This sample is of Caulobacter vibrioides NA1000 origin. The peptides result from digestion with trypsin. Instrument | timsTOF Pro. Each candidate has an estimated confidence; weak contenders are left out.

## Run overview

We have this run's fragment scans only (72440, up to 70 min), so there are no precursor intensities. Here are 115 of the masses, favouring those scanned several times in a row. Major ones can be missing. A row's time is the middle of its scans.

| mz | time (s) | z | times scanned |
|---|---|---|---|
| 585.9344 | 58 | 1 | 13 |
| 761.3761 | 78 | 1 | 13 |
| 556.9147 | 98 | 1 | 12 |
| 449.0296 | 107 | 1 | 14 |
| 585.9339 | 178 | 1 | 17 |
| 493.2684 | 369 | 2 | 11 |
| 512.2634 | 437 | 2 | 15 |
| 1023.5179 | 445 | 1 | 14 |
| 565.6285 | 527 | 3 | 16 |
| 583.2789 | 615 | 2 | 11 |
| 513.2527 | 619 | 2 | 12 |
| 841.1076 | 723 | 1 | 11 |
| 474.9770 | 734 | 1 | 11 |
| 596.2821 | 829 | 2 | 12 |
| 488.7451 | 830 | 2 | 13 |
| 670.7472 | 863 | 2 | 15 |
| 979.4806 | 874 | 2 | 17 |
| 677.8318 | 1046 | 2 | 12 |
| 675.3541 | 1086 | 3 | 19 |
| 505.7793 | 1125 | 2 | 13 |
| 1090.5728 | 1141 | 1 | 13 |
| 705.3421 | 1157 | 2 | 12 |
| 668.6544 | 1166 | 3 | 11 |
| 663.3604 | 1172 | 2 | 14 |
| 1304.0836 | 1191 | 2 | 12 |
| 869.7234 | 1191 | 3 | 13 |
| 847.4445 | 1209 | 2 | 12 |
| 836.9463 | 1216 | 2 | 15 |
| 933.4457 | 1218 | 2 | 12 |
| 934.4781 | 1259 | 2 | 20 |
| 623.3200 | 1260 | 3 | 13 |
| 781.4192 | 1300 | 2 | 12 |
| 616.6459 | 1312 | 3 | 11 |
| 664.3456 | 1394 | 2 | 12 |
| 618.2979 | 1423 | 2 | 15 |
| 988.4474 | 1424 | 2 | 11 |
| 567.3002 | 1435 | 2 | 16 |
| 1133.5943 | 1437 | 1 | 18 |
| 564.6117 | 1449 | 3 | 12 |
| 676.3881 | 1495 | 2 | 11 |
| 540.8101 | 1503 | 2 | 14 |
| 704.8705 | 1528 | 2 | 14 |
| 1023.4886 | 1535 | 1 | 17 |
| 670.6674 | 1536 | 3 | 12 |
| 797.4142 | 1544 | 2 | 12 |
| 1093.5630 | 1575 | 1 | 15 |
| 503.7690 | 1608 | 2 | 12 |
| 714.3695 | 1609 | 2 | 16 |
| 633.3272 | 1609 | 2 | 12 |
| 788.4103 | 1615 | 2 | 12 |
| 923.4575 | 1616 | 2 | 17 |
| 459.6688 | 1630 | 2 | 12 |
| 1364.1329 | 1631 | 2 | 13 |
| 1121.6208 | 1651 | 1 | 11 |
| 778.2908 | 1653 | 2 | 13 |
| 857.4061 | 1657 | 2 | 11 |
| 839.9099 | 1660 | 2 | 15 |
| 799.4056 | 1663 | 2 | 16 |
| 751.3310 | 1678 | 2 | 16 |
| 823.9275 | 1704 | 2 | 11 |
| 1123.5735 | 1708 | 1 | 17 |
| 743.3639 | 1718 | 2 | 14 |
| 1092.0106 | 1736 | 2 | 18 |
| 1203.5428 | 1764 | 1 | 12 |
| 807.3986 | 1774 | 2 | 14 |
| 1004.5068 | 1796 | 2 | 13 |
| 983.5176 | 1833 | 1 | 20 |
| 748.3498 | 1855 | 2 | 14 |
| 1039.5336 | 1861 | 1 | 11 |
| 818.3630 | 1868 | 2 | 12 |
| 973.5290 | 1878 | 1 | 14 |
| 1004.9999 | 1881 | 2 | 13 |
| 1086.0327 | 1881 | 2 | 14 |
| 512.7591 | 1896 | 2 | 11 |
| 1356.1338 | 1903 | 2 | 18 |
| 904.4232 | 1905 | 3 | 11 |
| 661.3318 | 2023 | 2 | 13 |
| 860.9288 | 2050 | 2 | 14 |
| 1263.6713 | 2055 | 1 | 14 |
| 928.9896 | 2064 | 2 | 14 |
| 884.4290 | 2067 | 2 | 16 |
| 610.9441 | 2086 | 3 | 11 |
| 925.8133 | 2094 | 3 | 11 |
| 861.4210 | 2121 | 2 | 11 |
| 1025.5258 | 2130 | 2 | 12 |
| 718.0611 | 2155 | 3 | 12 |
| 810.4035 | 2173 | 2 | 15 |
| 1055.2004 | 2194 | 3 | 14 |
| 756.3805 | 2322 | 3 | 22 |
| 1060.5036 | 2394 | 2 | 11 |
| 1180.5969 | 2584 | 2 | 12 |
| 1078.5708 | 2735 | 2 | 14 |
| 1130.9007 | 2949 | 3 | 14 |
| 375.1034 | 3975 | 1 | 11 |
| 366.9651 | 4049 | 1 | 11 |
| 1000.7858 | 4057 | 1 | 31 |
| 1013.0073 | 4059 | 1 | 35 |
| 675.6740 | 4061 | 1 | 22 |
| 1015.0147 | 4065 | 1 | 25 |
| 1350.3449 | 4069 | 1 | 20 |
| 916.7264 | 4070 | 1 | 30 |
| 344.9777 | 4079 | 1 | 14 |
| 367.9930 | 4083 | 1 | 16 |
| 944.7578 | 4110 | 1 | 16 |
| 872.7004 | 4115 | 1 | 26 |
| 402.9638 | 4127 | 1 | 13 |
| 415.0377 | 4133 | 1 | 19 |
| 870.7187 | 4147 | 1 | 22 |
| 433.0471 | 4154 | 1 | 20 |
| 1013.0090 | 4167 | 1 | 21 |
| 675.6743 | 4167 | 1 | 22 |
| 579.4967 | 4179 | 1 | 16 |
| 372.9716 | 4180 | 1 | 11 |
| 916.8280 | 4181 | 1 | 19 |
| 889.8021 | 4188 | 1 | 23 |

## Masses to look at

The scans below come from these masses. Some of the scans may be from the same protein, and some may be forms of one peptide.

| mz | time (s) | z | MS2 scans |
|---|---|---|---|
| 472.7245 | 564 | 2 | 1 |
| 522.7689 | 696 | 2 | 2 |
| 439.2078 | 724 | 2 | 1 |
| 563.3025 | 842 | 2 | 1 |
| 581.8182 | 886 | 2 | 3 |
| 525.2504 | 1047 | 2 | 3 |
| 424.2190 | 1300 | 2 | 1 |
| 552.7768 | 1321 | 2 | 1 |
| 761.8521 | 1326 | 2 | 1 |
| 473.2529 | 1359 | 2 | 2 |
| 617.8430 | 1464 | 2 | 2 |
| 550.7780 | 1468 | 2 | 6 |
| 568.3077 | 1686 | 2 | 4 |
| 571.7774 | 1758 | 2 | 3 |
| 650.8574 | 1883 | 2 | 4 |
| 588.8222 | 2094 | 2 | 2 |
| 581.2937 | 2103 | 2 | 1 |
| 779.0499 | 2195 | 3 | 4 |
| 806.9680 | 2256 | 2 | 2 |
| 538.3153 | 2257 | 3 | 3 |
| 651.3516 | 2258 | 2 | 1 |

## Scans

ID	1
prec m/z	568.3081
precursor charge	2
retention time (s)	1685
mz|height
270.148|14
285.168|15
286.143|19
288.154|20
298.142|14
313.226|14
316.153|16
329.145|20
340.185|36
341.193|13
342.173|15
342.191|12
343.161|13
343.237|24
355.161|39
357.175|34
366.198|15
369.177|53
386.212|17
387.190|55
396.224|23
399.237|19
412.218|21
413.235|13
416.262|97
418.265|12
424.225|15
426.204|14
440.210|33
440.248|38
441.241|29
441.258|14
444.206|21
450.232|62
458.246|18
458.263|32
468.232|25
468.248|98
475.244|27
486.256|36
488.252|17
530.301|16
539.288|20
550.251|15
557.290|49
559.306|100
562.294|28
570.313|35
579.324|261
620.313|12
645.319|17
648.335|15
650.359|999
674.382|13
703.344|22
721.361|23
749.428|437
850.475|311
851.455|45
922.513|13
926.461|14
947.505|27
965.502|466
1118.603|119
Sequences that fit: {"GLDTVAYIQR": "high"}
Protein: TonB-dependent receptor (CCNA_01203, A0A0H3C6R8)
Peak assignments: 285.168 y_2-H2O | 286.143 b_3 | 369.177 b_4-H2O | 387.190 b_4 | 399.237 y_3-NH3 | 416.262 y_3 | 458.263 a_5 | 468.248 b_5-H2O | 486.256 b_5 | 539.288 b_6-H2O | 557.290 b_6 | 559.306 p-H2O++ | 562.294 y_4-NH3 | 579.324 y_4 | 650.359 y_5 | 749.428 y_6 | 850.475 y_7 | 947.505 y_8-H2O | 965.502 y_8

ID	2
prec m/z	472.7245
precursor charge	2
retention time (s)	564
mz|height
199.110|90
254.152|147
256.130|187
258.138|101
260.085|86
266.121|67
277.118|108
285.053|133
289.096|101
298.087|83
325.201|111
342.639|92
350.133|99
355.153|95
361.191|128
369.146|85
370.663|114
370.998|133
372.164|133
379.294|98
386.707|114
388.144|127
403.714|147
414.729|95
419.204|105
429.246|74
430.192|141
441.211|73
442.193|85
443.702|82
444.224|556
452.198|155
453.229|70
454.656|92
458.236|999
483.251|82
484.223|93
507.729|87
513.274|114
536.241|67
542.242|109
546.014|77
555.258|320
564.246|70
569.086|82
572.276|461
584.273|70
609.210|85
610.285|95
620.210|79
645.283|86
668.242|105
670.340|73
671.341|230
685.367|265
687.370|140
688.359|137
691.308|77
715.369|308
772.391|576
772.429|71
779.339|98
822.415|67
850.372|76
Sequences that fit: {"SGDQVPARD": "fairly high"}
Protein: Poly(3-hydroxyalkanoate) polymerase (CCNA_01444, A0A0H3C9D4)
Peak assignments: 260.085 b_3 | 388.144 b_4 | 441.211 y_4-NH3 | 458.236 y_4 | 584.273 b_6 | 685.367 y_6

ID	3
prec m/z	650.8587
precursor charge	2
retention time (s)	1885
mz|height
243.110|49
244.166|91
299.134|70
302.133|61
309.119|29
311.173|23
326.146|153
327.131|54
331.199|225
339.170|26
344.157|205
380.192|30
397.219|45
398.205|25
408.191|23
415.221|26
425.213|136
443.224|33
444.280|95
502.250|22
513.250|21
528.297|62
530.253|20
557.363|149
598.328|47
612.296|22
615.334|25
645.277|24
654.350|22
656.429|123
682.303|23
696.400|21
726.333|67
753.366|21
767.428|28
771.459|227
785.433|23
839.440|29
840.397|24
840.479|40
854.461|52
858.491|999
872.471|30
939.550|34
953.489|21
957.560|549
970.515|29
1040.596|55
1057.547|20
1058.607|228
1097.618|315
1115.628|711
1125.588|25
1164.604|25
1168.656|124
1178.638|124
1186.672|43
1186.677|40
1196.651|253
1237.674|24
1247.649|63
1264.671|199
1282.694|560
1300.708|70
Sequences that fit: {"NAGTVSDVLLSPK": "high"}
Protein: TonB-dependent receptor (CCNA_01203, A0A0H3C6R8)
Peak assignments: 243.110 b_3 | 244.166 y_2 | 302.133 internal VSD | 326.146 b_4-H2O | 327.131 b_4-NH3 | 331.199 y_3 | 344.157 b_4 | 415.221 internal SDVL | 425.213 b_5-H2O | 443.224 b_5 | 444.280 y_4 | 530.253 b_6 | 557.363 y_5 | 645.277 b_7 | 656.429 y_6 | 726.333 b_8-H2O | 771.459 y_7 | 840.397 b_9-NH3 | 840.479 y_8-H2O | 858.491 y_8 | 939.550 y_9-H2O | 953.489 b_10-NH3 | 957.560 y_9 | 970.515 b_10 | 1040.596 y_10-H2O | 1057.547 b_11 | 1058.607 y_10 | 1097.618 y_11-H2O | 1115.628 y_11 | 1168.656 y_12-H2O | 1186.672 y_12 | 1300.708 p

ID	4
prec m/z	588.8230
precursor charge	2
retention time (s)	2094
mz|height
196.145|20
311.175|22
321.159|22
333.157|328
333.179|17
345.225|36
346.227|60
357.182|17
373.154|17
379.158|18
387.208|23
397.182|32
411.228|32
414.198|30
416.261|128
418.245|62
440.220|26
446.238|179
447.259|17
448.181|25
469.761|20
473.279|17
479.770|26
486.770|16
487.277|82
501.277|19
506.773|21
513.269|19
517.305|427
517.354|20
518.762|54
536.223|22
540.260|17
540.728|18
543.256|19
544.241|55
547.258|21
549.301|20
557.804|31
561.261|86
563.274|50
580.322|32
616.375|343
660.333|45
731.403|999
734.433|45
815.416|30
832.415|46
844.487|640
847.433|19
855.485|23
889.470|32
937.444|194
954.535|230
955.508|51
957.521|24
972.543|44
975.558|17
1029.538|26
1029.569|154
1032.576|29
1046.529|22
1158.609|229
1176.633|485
Sequences that fit: {"FGQLDVTAGLR": "high"}
Protein: TonB-dependent receptor (CCNA_01203, A0A0H3C6R8)
Peak assignments: 333.157 b_3 | 345.225 y_3 | 414.198 internal GQLD | 416.261 y_4 | 418.245 a_4 | 446.238 b_4 | 486.770 y_9++ | 506.773 y_10-NH3++ | 517.305 y_5 | 543.256 b_5-H2O | 544.241 b_5-NH3 | 561.261 b_5 | 616.375 y_6 | 660.333 b_6 | 731.403 y_7 | 832.415 b_8 | 844.487 y_8 | 954.535 y_9-H2O | 955.508 y_9-NH3 | 972.543 y_9 | 1029.569 y_10 | 1176.633 p

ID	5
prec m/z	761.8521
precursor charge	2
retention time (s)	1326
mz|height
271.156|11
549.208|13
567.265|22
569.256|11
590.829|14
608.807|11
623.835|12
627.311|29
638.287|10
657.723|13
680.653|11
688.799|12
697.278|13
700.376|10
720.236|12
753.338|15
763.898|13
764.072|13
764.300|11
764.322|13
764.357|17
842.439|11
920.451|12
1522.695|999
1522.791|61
Sequences that fit: {"NRGDIAVDDASMMK": "fairly high"}
Protein: NADH-quinone oxidoreductase subunit K (nuoK, B8GWU1)
Peak assignments: 271.156 b_2 | 567.265 y_5 | 627.311 b_6 | 688.799 b_13++ | 753.338 p-NH3++ | 1522.695 p

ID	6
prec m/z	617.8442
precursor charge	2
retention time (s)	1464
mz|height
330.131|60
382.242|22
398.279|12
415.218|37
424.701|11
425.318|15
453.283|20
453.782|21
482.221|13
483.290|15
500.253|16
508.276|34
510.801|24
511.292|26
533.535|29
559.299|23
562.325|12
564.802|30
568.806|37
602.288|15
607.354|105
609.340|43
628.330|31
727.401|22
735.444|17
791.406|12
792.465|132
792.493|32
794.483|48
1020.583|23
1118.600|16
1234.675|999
Sequences that fit: {"VDDIGKVGLYR": "high"}
Protein: TonB-dependent receptor (CCNA_01203, A0A0H3C6R8)
Peak assignments: 330.131 b_3 | 398.279 internal IGKV | 453.283 y_8++ | 453.782 y_8++ 13C | 482.221 b_5-H2O | 510.801 y_9++ | 559.299 y_10-H2O++ | 607.354 y_5 | 609.340 p-NH3++ | 628.330 b_6 | 727.401 b_7 | 735.444 y_6 | 792.465 y_7 | 1020.583 y_9 | 1118.600 y_10-NH3 | 1234.675 p

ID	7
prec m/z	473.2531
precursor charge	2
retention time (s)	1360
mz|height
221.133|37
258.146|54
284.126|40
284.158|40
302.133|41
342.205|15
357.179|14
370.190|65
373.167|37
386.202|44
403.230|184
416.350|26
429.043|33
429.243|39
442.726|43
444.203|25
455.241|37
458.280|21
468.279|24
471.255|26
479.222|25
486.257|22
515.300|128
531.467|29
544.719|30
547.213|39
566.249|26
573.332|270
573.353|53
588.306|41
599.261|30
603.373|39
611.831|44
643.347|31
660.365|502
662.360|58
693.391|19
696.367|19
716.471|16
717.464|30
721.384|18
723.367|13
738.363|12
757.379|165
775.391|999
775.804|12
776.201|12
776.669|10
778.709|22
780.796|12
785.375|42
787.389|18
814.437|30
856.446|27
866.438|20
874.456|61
Sequences that fit: {"AVDSGLLDR": "high"}
Protein: TonB-dependent receptor (CCNA_01203, A0A0H3C6R8)
Peak assignments: 258.146 a_3 | 302.133 internal VDS | 373.167 b_4 | 386.202 y_3-NH3 | 403.230 y_3 | 573.332 y_5 | 643.347 y_6-NH3 | 660.365 y_6 | 757.379 y_7-H2O | 775.391 y_7 | 856.446 y_8-H2O | 874.456 y_8

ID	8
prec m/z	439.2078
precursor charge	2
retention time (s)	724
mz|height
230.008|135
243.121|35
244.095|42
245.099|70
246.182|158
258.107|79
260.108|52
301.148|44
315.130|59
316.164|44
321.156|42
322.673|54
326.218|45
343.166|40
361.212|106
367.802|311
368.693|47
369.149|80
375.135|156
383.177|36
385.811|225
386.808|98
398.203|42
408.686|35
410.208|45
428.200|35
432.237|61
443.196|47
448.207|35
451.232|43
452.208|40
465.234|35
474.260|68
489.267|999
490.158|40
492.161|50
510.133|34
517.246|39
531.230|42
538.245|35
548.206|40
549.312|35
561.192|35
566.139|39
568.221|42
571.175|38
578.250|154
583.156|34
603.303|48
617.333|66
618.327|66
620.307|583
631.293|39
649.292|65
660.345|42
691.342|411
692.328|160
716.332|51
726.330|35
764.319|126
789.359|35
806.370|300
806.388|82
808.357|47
Sequences that fit: {"ADAMGADVK": "high"}
Protein: TonB-dependent receptor (CCNA_01203, A0A0H3C6R8)
Peak assignments: 244.095 internal GAD | 246.182 y_2 | 258.107 b_3 | 260.108 internal AMG | 361.212 y_3 | 375.135 internal DAMG | 489.267 y_5 | 620.307 y_6 | 691.342 y_7 | 806.370 y_8

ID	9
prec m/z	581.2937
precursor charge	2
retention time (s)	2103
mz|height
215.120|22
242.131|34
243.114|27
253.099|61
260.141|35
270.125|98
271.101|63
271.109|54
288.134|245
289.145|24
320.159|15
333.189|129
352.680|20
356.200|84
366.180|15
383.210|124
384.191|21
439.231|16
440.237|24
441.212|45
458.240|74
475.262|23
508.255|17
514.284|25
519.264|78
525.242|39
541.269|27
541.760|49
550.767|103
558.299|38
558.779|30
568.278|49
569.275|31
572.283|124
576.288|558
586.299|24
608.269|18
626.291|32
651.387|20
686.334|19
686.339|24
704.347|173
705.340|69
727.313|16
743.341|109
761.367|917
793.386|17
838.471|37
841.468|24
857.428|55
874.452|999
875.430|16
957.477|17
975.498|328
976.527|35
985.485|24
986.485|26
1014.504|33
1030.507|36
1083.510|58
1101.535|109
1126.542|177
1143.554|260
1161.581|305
Sequences that fit: {"WTLGQGWSAR": "high"}
Protein: TonB-dependent receptor (CCNA_01203, A0A0H3C6R8)
Peak assignments: 260.141 a_2 | 270.125 b_2-H2O | 288.134 b_2 | 333.189 y_3 | 352.680 y_6++ | 383.210 b_3-H2O | 458.240 b_4 | 519.264 y_4 | 558.299 a_5 | 569.275 b_5-NH3 | 572.283 p-H2O++ | 576.288 y_5 | 586.299 b_5 | 626.291 b_6-NH3 | 686.339 y_6-H2O | 704.347 y_6 | 761.367 y_7 | 857.428 y_8-NH3 | 874.452 y_8 | 975.498 y_9 | 1161.581 p

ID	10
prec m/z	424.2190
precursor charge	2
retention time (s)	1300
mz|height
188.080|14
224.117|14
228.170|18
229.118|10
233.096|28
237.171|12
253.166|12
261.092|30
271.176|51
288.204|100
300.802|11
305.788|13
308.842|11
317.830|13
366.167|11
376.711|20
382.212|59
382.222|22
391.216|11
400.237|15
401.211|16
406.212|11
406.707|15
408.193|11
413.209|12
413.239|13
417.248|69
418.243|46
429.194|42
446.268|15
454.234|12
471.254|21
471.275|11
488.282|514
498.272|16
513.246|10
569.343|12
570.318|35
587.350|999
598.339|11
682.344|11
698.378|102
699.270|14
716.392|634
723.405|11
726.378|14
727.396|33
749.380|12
Sequences that fit: {"MEVAELR": "high"}
Protein: Uncharacterized protein (CCNA_02030, A0A0H3C9N2)
Peak assignments: 229.118 internal EV | 233.096 a_2 | 261.092 b_2 | 271.176 y_2-NH3 | 288.204 y_2 | 413.239 internal VAEL | 417.248 y_3 | 471.254 y_4-NH3 | 488.282 y_4 | 569.343 y_5-H2O | 570.318 y_5-NH3 | 587.350 y_5 | 698.378 y_6-H2O | 716.392 y_6

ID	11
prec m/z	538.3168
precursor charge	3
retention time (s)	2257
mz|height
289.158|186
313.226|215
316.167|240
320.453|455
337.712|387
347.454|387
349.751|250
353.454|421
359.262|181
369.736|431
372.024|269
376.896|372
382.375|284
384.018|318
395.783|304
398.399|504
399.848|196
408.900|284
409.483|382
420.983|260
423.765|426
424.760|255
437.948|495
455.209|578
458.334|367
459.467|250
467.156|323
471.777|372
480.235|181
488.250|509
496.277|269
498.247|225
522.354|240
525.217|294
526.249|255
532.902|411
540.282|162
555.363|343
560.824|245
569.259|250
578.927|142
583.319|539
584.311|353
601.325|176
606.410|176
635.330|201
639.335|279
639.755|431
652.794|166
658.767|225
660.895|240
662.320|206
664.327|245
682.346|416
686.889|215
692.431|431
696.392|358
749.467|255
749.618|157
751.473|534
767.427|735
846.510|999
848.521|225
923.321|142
Sequences that fit: {"LKPLEDAPGSFVLVK": "fairly high"}
Protein: Poly(3-hydroxyalkanoate) polymerase (CCNA_01444, A0A0H3C9D4)
Peak assignments: 337.712 y_6-H2O++ | 359.262 y_3 | 423.765 y_8++ | 458.334 y_4 | 488.250 internal PGSFV | 526.249 internal PLEDA | 692.431 y_6 | 696.392 b_6 | 749.467 y_7 | 767.427 b_7 | 846.510 y_8

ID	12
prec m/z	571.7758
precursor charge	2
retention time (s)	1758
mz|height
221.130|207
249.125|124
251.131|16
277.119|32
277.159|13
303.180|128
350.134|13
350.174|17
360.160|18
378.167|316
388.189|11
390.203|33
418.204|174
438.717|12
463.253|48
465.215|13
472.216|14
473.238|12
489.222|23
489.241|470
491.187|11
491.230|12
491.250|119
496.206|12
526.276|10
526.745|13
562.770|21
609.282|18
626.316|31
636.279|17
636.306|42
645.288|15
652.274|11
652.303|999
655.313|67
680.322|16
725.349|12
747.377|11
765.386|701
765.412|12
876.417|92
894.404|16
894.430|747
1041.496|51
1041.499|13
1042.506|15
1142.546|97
Sequences that fit: {"TFELYADAGR": "high"}
Protein: TonB-dependent receptor (CCNA_01203, A0A0H3C6R8)
Peak assignments: 221.130 a_2 | 249.125 b_2 | 277.119 internal FE | 303.180 y_3 | 350.134 internal YAD | 350.174 a_3 | 378.167 b_3 | 390.203 internal FEL | 418.204 y_4 | 438.717 y_8-H2O++ | 463.253 a_4 | 472.216 y_5-NH3 | 473.238 b_4-H2O | 489.241 y_5 | 491.250 b_4 | 562.770 p-H2O++ | 636.306 b_5-H2O | 652.303 y_6 | 725.349 b_6 | 747.377 y_7-H2O | 765.386 y_7 | 876.417 y_8-H2O | 894.430 y_8 | 1041.499 y_9 | 1042.506 y_9 13C | 1142.546 p

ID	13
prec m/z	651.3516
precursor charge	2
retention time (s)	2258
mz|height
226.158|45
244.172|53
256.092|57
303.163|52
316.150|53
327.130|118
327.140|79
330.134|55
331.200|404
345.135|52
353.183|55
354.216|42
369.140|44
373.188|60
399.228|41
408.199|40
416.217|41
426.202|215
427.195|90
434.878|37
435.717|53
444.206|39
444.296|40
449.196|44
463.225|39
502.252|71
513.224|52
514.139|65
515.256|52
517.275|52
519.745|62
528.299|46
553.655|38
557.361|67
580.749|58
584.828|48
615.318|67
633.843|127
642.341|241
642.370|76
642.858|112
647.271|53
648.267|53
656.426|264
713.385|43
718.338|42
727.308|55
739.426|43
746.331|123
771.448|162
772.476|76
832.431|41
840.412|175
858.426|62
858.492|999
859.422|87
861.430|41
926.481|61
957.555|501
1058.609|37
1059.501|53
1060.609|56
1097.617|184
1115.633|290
Against scan 3, the neutral mass is about 0.99 Da heavier. Shared peaks include scan 3's y_3, y_5, y_6, y_7, y_8, y_9, y_10 and y_11. Shifted by that mass: that scan's b_4 to 345.135, b_5 to 444.206.
Sequences that fit: {"N[Deamidated]AGTVSDVLLSPK": "high"}
Protein: TonB-dependent receptor (CCNA_01203, A0A0H3C6R8)
Peak assignments: 327.130 b_4-H2O | 331.200 y_3 | 345.135 b_4 | 426.202 b_5-H2O | 444.206 b_5 | 513.224 b_6-H2O | 557.361 y_5 | 584.828 y_12-H2O++ | 642.341 p-H2O++ | 656.426 y_6 | 727.308 b_8-H2O | 771.448 y_7 | 840.412 b_9-H2O | 858.426 b_9 | 858.492 y_8 | 957.555 y_9 | 1058.609 y_10 | 1097.617 y_11-H2O | 1115.633 y_11

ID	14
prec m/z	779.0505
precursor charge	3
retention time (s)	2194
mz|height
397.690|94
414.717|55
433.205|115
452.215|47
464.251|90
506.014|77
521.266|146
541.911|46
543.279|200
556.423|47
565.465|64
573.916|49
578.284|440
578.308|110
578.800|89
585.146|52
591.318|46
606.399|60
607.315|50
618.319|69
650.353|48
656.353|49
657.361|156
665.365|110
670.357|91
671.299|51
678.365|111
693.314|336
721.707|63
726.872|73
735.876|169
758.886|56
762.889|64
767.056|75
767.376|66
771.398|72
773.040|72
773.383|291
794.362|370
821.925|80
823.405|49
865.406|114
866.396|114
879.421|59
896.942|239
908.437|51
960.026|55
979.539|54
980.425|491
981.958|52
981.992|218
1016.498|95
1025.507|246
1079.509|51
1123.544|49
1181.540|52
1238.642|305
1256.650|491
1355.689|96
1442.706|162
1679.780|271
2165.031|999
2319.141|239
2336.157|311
Sequences that fit: {"AVDSGLLDRLDTVDATDGGTTSR": "high"}
Protein: TonB-dependent receptor (CCNA_01203, A0A0H3C6R8)
Peak assignments: 397.690 y_8++ | 433.205 y_9++ | 464.251 y_4 | 521.266 y_5 | 543.279 b_6 | 578.284 y_6 | 578.308 b_11++ | 656.353 b_7 | 678.365 b_13++ | 693.314 y_7 | 726.872 b_14-H2O++ | 735.876 b_14++ | 762.889 b_15-NH3++ | 771.398 b_8 | 773.040 p-H2O+++ | 773.383 p-NH3+++ | 794.362 y_8 | 821.925 b_16++ | 865.406 y_9 | 879.421 b_17++ | 896.942 y_17++ | 980.425 y_10 | 981.992 y_19++ | 1016.498 y_20-H2O++ | 1025.507 y_20++ | 1079.509 y_11 | 1123.544 y_22-H2O++ | 1238.642 b_12-H2O | 1256.650 b_12 | 1679.780 y_16 | 2165.031 y_21

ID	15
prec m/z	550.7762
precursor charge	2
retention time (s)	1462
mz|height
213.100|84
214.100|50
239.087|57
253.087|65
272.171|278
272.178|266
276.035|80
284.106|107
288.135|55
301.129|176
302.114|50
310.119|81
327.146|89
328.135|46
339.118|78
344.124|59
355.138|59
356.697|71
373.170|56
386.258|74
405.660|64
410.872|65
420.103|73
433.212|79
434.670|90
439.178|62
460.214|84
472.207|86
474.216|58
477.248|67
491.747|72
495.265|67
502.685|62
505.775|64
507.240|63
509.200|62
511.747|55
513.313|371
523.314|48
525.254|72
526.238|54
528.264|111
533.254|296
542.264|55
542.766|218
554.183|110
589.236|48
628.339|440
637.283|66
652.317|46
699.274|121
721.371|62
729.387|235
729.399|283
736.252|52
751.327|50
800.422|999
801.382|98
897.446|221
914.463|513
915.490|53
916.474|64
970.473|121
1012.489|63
Sequences that fit: {"WNATDQIPR": "high"}
Protein: TonB-dependent receptor (CCNA_01203, A0A0H3C6R8)
Peak assignments: 272.171 y_2 | 301.129 b_2 | 355.138 b_3-NH3 | 513.313 y_4 | 542.264 p-NH3++ | 628.339 y_5 | 699.274 b_6-NH3 | 729.387 y_6 | 800.422 y_7 | 897.446 y_8-NH3 | 914.463 y_8

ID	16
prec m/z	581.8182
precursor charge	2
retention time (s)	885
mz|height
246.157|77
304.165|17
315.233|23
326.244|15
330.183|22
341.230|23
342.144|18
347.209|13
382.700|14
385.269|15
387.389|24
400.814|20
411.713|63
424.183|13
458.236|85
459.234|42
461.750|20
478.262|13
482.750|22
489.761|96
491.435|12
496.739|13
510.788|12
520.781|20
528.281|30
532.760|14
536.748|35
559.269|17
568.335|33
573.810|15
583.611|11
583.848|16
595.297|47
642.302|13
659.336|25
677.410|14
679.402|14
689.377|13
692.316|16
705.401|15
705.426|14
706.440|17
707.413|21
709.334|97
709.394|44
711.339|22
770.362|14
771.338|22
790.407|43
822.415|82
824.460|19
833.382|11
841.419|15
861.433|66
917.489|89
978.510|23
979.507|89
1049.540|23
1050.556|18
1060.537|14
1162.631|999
Sequences that fit: {"IAGVINHPDAR": "high"}
Protein: Poly(3-hydroxyalkanoate) polymerase (CCNA_01444, A0A0H3C9D4)
Peak assignments: 246.157 y_2 | 411.713 y_7++ | 458.236 y_4 | 489.761 y_9++ | 568.335 b_6 | 595.297 y_5 | 677.410 a_7 | 692.316 y_6-NH3 | 705.401 b_7 | 709.334 y_6 | 822.415 y_7 | 917.489 b_9 | 978.510 y_9 | 1049.540 y_10 | 1162.631 p

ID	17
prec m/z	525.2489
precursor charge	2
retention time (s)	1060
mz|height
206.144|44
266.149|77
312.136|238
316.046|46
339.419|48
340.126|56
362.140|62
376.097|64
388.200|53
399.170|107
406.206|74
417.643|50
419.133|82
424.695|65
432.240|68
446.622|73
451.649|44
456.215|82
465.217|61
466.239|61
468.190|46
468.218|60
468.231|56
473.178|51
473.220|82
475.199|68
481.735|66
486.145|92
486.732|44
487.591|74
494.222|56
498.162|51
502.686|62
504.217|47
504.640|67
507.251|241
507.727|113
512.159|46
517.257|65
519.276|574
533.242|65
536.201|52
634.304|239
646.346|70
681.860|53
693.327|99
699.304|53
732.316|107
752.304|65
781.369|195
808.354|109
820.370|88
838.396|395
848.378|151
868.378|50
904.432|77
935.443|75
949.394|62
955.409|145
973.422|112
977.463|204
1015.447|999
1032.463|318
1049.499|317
Sequences that fit: {"NPGFDSVEGK": "high"}
Protein: Cobaltochelatase subunit CobS (CCNA_03115, A0A0H3CCB1)
Peak assignments: 399.170 b_4-NH3 | 432.240 y_4 | 468.231 y_9++ | 519.276 y_5 | 634.304 y_6 | 699.304 b_7-H2O | 781.369 y_7 | 820.370 y_8-H2O | 838.396 y_8 | 935.443 y_9

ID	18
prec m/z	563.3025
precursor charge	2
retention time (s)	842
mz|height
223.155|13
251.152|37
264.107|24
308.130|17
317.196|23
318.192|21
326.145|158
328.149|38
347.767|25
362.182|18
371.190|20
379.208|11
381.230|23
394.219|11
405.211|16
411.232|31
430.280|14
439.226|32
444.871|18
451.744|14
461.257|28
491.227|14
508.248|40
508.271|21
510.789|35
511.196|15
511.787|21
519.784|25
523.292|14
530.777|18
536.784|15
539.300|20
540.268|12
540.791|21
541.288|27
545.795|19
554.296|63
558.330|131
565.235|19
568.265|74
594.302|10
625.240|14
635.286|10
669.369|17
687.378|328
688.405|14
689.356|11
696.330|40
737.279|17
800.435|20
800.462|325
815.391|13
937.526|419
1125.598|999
Sequences that fit: {"STHIEQIAAR": "high"}
Protein: Cobaltochelatase subunit CobS (CCNA_03115, A0A0H3CCB1)
Peak assignments: 223.155 internal HI-CO | 251.152 internal HI | 308.130 b_3-H2O | 317.196 y_3 | 326.145 b_3 | 371.190 internal IEQ | 405.211 b_7++ | 411.232 a_4 | 430.280 y_4 | 439.226 b_4 | 508.248 internal HIEQ | 510.789 y_9-H2O++ | 519.784 y_9++ | 554.296 p-H2O++ | 558.330 y_5 | 568.265 b_5 | 669.369 y_6-H2O | 687.378 y_6 | 696.330 b_6 | 800.462 y_7 | 937.526 y_8 | 1125.598 p

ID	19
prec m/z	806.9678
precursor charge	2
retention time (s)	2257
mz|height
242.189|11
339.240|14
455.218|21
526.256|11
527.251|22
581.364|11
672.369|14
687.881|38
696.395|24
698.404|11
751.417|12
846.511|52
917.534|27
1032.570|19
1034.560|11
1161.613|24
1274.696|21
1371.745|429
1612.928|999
Sequences that fit: {"LKPLEDAPGSFVLVK": "fairly high"}
Protein: Poly(3-hydroxyalkanoate) polymerase (CCNA_01444, A0A0H3C9D4)
Peak assignments: 242.189 b_2 | 339.240 b_3 | 581.364 b_5 | 696.395 b_6 | 846.511 y_8 | 917.534 y_9 | 1032.570 y_10 | 1161.613 y_11 | 1274.696 y_12 | 1371.745 y_13 | 1612.928 p

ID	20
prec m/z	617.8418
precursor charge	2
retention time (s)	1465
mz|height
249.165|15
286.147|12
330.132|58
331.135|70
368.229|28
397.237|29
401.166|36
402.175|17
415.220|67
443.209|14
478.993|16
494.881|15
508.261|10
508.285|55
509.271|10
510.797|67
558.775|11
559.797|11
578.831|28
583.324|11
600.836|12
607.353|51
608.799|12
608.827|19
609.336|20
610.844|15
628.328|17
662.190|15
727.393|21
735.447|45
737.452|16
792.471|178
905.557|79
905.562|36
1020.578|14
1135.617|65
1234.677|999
The same precursor as scan 6 and at about the same time. Shared peaks include scan 6's b_3, b_6, b_7, y_5, y_6, y_7, y_9 and y_9++.
Sequences that fit: {"VDDIGKVGLYR": "high"}
Protein: TonB-dependent receptor (CCNA_01203, A0A0H3C6R8)
Peak assignments: 330.132 b_3 | 368.229 y_6++ | 401.166 internal DDIG | 415.220 a_4 | 443.209 b_4 | 508.285 y_4 | 510.797 y_9++ | 559.797 y_10-NH3++ | 607.353 y_5 | 608.827 p-H2O++ | 609.336 p-NH3++ | 628.328 b_6 | 727.393 b_7 | 735.447 y_6 | 792.471 y_7 | 905.557 y_8 | 1020.578 y_9 | 1135.617 y_10 | 1234.677 p

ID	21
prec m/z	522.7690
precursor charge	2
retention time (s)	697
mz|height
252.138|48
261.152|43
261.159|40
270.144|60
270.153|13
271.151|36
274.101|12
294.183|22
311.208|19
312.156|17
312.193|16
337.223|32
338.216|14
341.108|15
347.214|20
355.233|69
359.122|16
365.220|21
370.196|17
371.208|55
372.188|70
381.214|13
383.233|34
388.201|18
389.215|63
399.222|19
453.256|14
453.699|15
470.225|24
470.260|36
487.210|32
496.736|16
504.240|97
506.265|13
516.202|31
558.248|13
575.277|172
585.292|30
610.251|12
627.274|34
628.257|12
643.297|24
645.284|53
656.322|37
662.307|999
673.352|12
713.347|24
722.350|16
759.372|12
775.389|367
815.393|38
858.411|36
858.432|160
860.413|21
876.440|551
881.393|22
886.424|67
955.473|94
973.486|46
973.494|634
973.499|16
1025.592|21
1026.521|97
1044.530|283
Sequences that fit: {"APTISADQNK": "high"}
Protein: Uncharacterized protein (CCNA_02030, A0A0H3C9N2)
Peak assignments: 261.152 y_2 | 270.144 b_3 | 274.101 internal SAD | 294.183 internal PTI-H2O | 312.193 internal PTI | 365.220 b_4-H2O | 372.188 y_3-NH3 | 388.201 y_7++ | 389.215 y_3 | 399.222 internal PTIS | 470.260 b_5 | 487.210 y_4-NH3 | 504.240 y_4 | 558.248 y_5-NH3 | 575.277 y_5 | 645.284 y_6-NH3 | 656.322 b_7 | 662.307 y_6 | 775.389 y_7 | 858.432 y_8-H2O | 876.440 y_8 | 881.393 b_9-NH3 | 955.473 y_9-H2O | 973.494 y_9 | 1044.530 p

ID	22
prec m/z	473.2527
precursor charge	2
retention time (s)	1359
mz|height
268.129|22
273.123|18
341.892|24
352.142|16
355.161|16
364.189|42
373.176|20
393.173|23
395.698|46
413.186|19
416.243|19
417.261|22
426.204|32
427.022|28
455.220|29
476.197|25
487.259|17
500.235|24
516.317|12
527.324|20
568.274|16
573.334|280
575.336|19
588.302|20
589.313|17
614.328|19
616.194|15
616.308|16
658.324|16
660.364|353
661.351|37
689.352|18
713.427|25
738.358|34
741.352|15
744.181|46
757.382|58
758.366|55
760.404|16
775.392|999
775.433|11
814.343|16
Same precursor as scan 7 and at about the same time. The peaks in common include that scan's b_4, y_5, y_6 and y_7.
Sequences that fit: {"AVDSGLLDR": "high"}
Protein: TonB-dependent receptor (CCNA_01203, A0A0H3C6R8)
Peak assignments: 268.129 b_3-H2O | 273.123 y_2-NH3 | 355.161 b_4-H2O | 373.176 b_4 | 516.317 y_4 | 573.334 y_5 | 660.364 y_6 | 757.382 y_7-H2O | 758.366 y_7-NH3 | 775.392 y_7

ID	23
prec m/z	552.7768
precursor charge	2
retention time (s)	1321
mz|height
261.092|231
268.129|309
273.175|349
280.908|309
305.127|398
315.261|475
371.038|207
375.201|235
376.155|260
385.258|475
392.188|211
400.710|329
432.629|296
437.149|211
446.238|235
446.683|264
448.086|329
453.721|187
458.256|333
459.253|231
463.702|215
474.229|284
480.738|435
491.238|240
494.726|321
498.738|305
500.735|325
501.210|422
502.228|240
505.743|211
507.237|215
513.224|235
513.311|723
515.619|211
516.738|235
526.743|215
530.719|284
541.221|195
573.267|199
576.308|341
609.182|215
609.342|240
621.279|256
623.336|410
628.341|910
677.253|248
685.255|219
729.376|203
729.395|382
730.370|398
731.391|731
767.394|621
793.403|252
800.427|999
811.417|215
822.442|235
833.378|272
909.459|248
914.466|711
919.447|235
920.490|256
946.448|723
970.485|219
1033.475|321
Relative to scan 15, this peptide measures about 4.00 Da heavier. Recurring here: that scan's y_4, y_5, y_6, y_7 and y_8. Shifted by that mass: scan 15's b_2 to 305.127.
Sequences that fit: {"W[Trp->Kynurenin]NATDQIPR": "fairly high"}
Protein: TonB-dependent receptor (CCNA_01203, A0A0H3C6R8)
Peak assignments: 305.127 b_2 | 376.155 b_3 | 385.258 y_3 | 400.710 y_7++ | 513.311 y_4 | 628.341 y_5 | 729.395 y_6 | 800.427 y_7 | 833.378 b_7 | 914.466 y_8

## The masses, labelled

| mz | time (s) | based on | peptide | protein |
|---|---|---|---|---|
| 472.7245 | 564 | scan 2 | SGDQVPARD | Poly(3-hydroxyalkanoate) polymerase (A0A0H3C9D4) |
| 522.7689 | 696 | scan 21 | APTISADQNK | Uncharacterized protein (A0A0H3C9N2) |
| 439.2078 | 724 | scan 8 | ADAMGADVK | TonB-dependent receptor (A0A0H3C6R8) |
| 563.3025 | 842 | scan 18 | STHIEQIAAR | Cobaltochelatase subunit CobS (A0A0H3CCB1) |
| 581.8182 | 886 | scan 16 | IAGVINHPDAR | Poly(3-hydroxyalkanoate) polymerase (A0A0H3C9D4) |
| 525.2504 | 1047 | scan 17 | NPGFDSVEGK | Cobaltochelatase subunit CobS (A0A0H3CCB1) |
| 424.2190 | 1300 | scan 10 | MEVAELR | Uncharacterized protein (A0A0H3C9N2) |
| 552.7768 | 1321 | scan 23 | W[Trp->Kynurenin]NATDQIPR | TonB-dependent receptor (A0A0H3C6R8) |
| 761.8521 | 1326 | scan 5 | NRGDIAVDDASMMK | nuoK |
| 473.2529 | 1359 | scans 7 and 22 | AVDSGLLDR | TonB-dependent receptor (A0A0H3C6R8) |
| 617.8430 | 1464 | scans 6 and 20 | VDDIGKVGLYR | TonB-dependent receptor (A0A0H3C6R8) |
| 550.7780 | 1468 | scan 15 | WNATDQIPR | TonB-dependent receptor (A0A0H3C6R8) |
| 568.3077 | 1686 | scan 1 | GLDTVAYIQR | TonB-dependent receptor (A0A0H3C6R8) |
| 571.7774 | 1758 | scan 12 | TFELYADAGR | TonB-dependent receptor (A0A0H3C6R8) |
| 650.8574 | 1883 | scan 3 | NAGTVSDVLLSPK | TonB-dependent receptor (A0A0H3C6R8) |
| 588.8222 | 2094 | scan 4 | FGQLDVTAGLR | TonB-dependent receptor (A0A0H3C6R8) |
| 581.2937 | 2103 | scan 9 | WTLGQGWSAR | TonB-dependent receptor (A0A0H3C6R8) |
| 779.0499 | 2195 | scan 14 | AVDSGLLDRLDTVDATDGGTTSR | TonB-dependent receptor (A0A0H3C6R8) |
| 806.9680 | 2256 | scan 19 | LKPLEDAPGSFVLVK | Poly(3-hydroxyalkanoate) polymerase (A0A0H3C9D4) |
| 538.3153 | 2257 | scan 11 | LKPLEDAPGSFVLVK | Poly(3-hydroxyalkanoate) polymerase (A0A0H3C9D4) |
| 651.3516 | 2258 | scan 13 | N[Deamidated]AGTVSDVLLSPK | TonB-dependent receptor (A0A0H3C6R8) |

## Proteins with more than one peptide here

- Scans 1, 3, 4, 6, 7, 8, 9, 12, 13, 14, 15, 20, 22 and 23: 10 peptides of TonB-dependent receptor (CCNA_01203, A0A0H3C6R8). These scans cover residues 231-239, 241-263, 276-285, 324-333, 340-350, 380-399, 405-417 and 427-436 of its 660 residues.
- Scans 2, 11, 16 and 19: 3 peptides of Poly(3-hydroxyalkanoate) polymerase (CCNA_01444, A0A0H3C9D4). These scans cover residues 591-601, 641-649 and 655-669 of its 672 residues.
- Scans 10 and 21: 2 peptides of Uncharacterized protein (CCNA_02030, A0A0H3C9N2). These scans cover residues 38-47 and 69-75 of its 131 residues.
- Scans 17 and 18: 2 peptides of Cobaltochelatase subunit CobS (CCNA_03115, A0A0H3CCB1). These scans cover residues 85-94 and 240-249 of its 336 residues.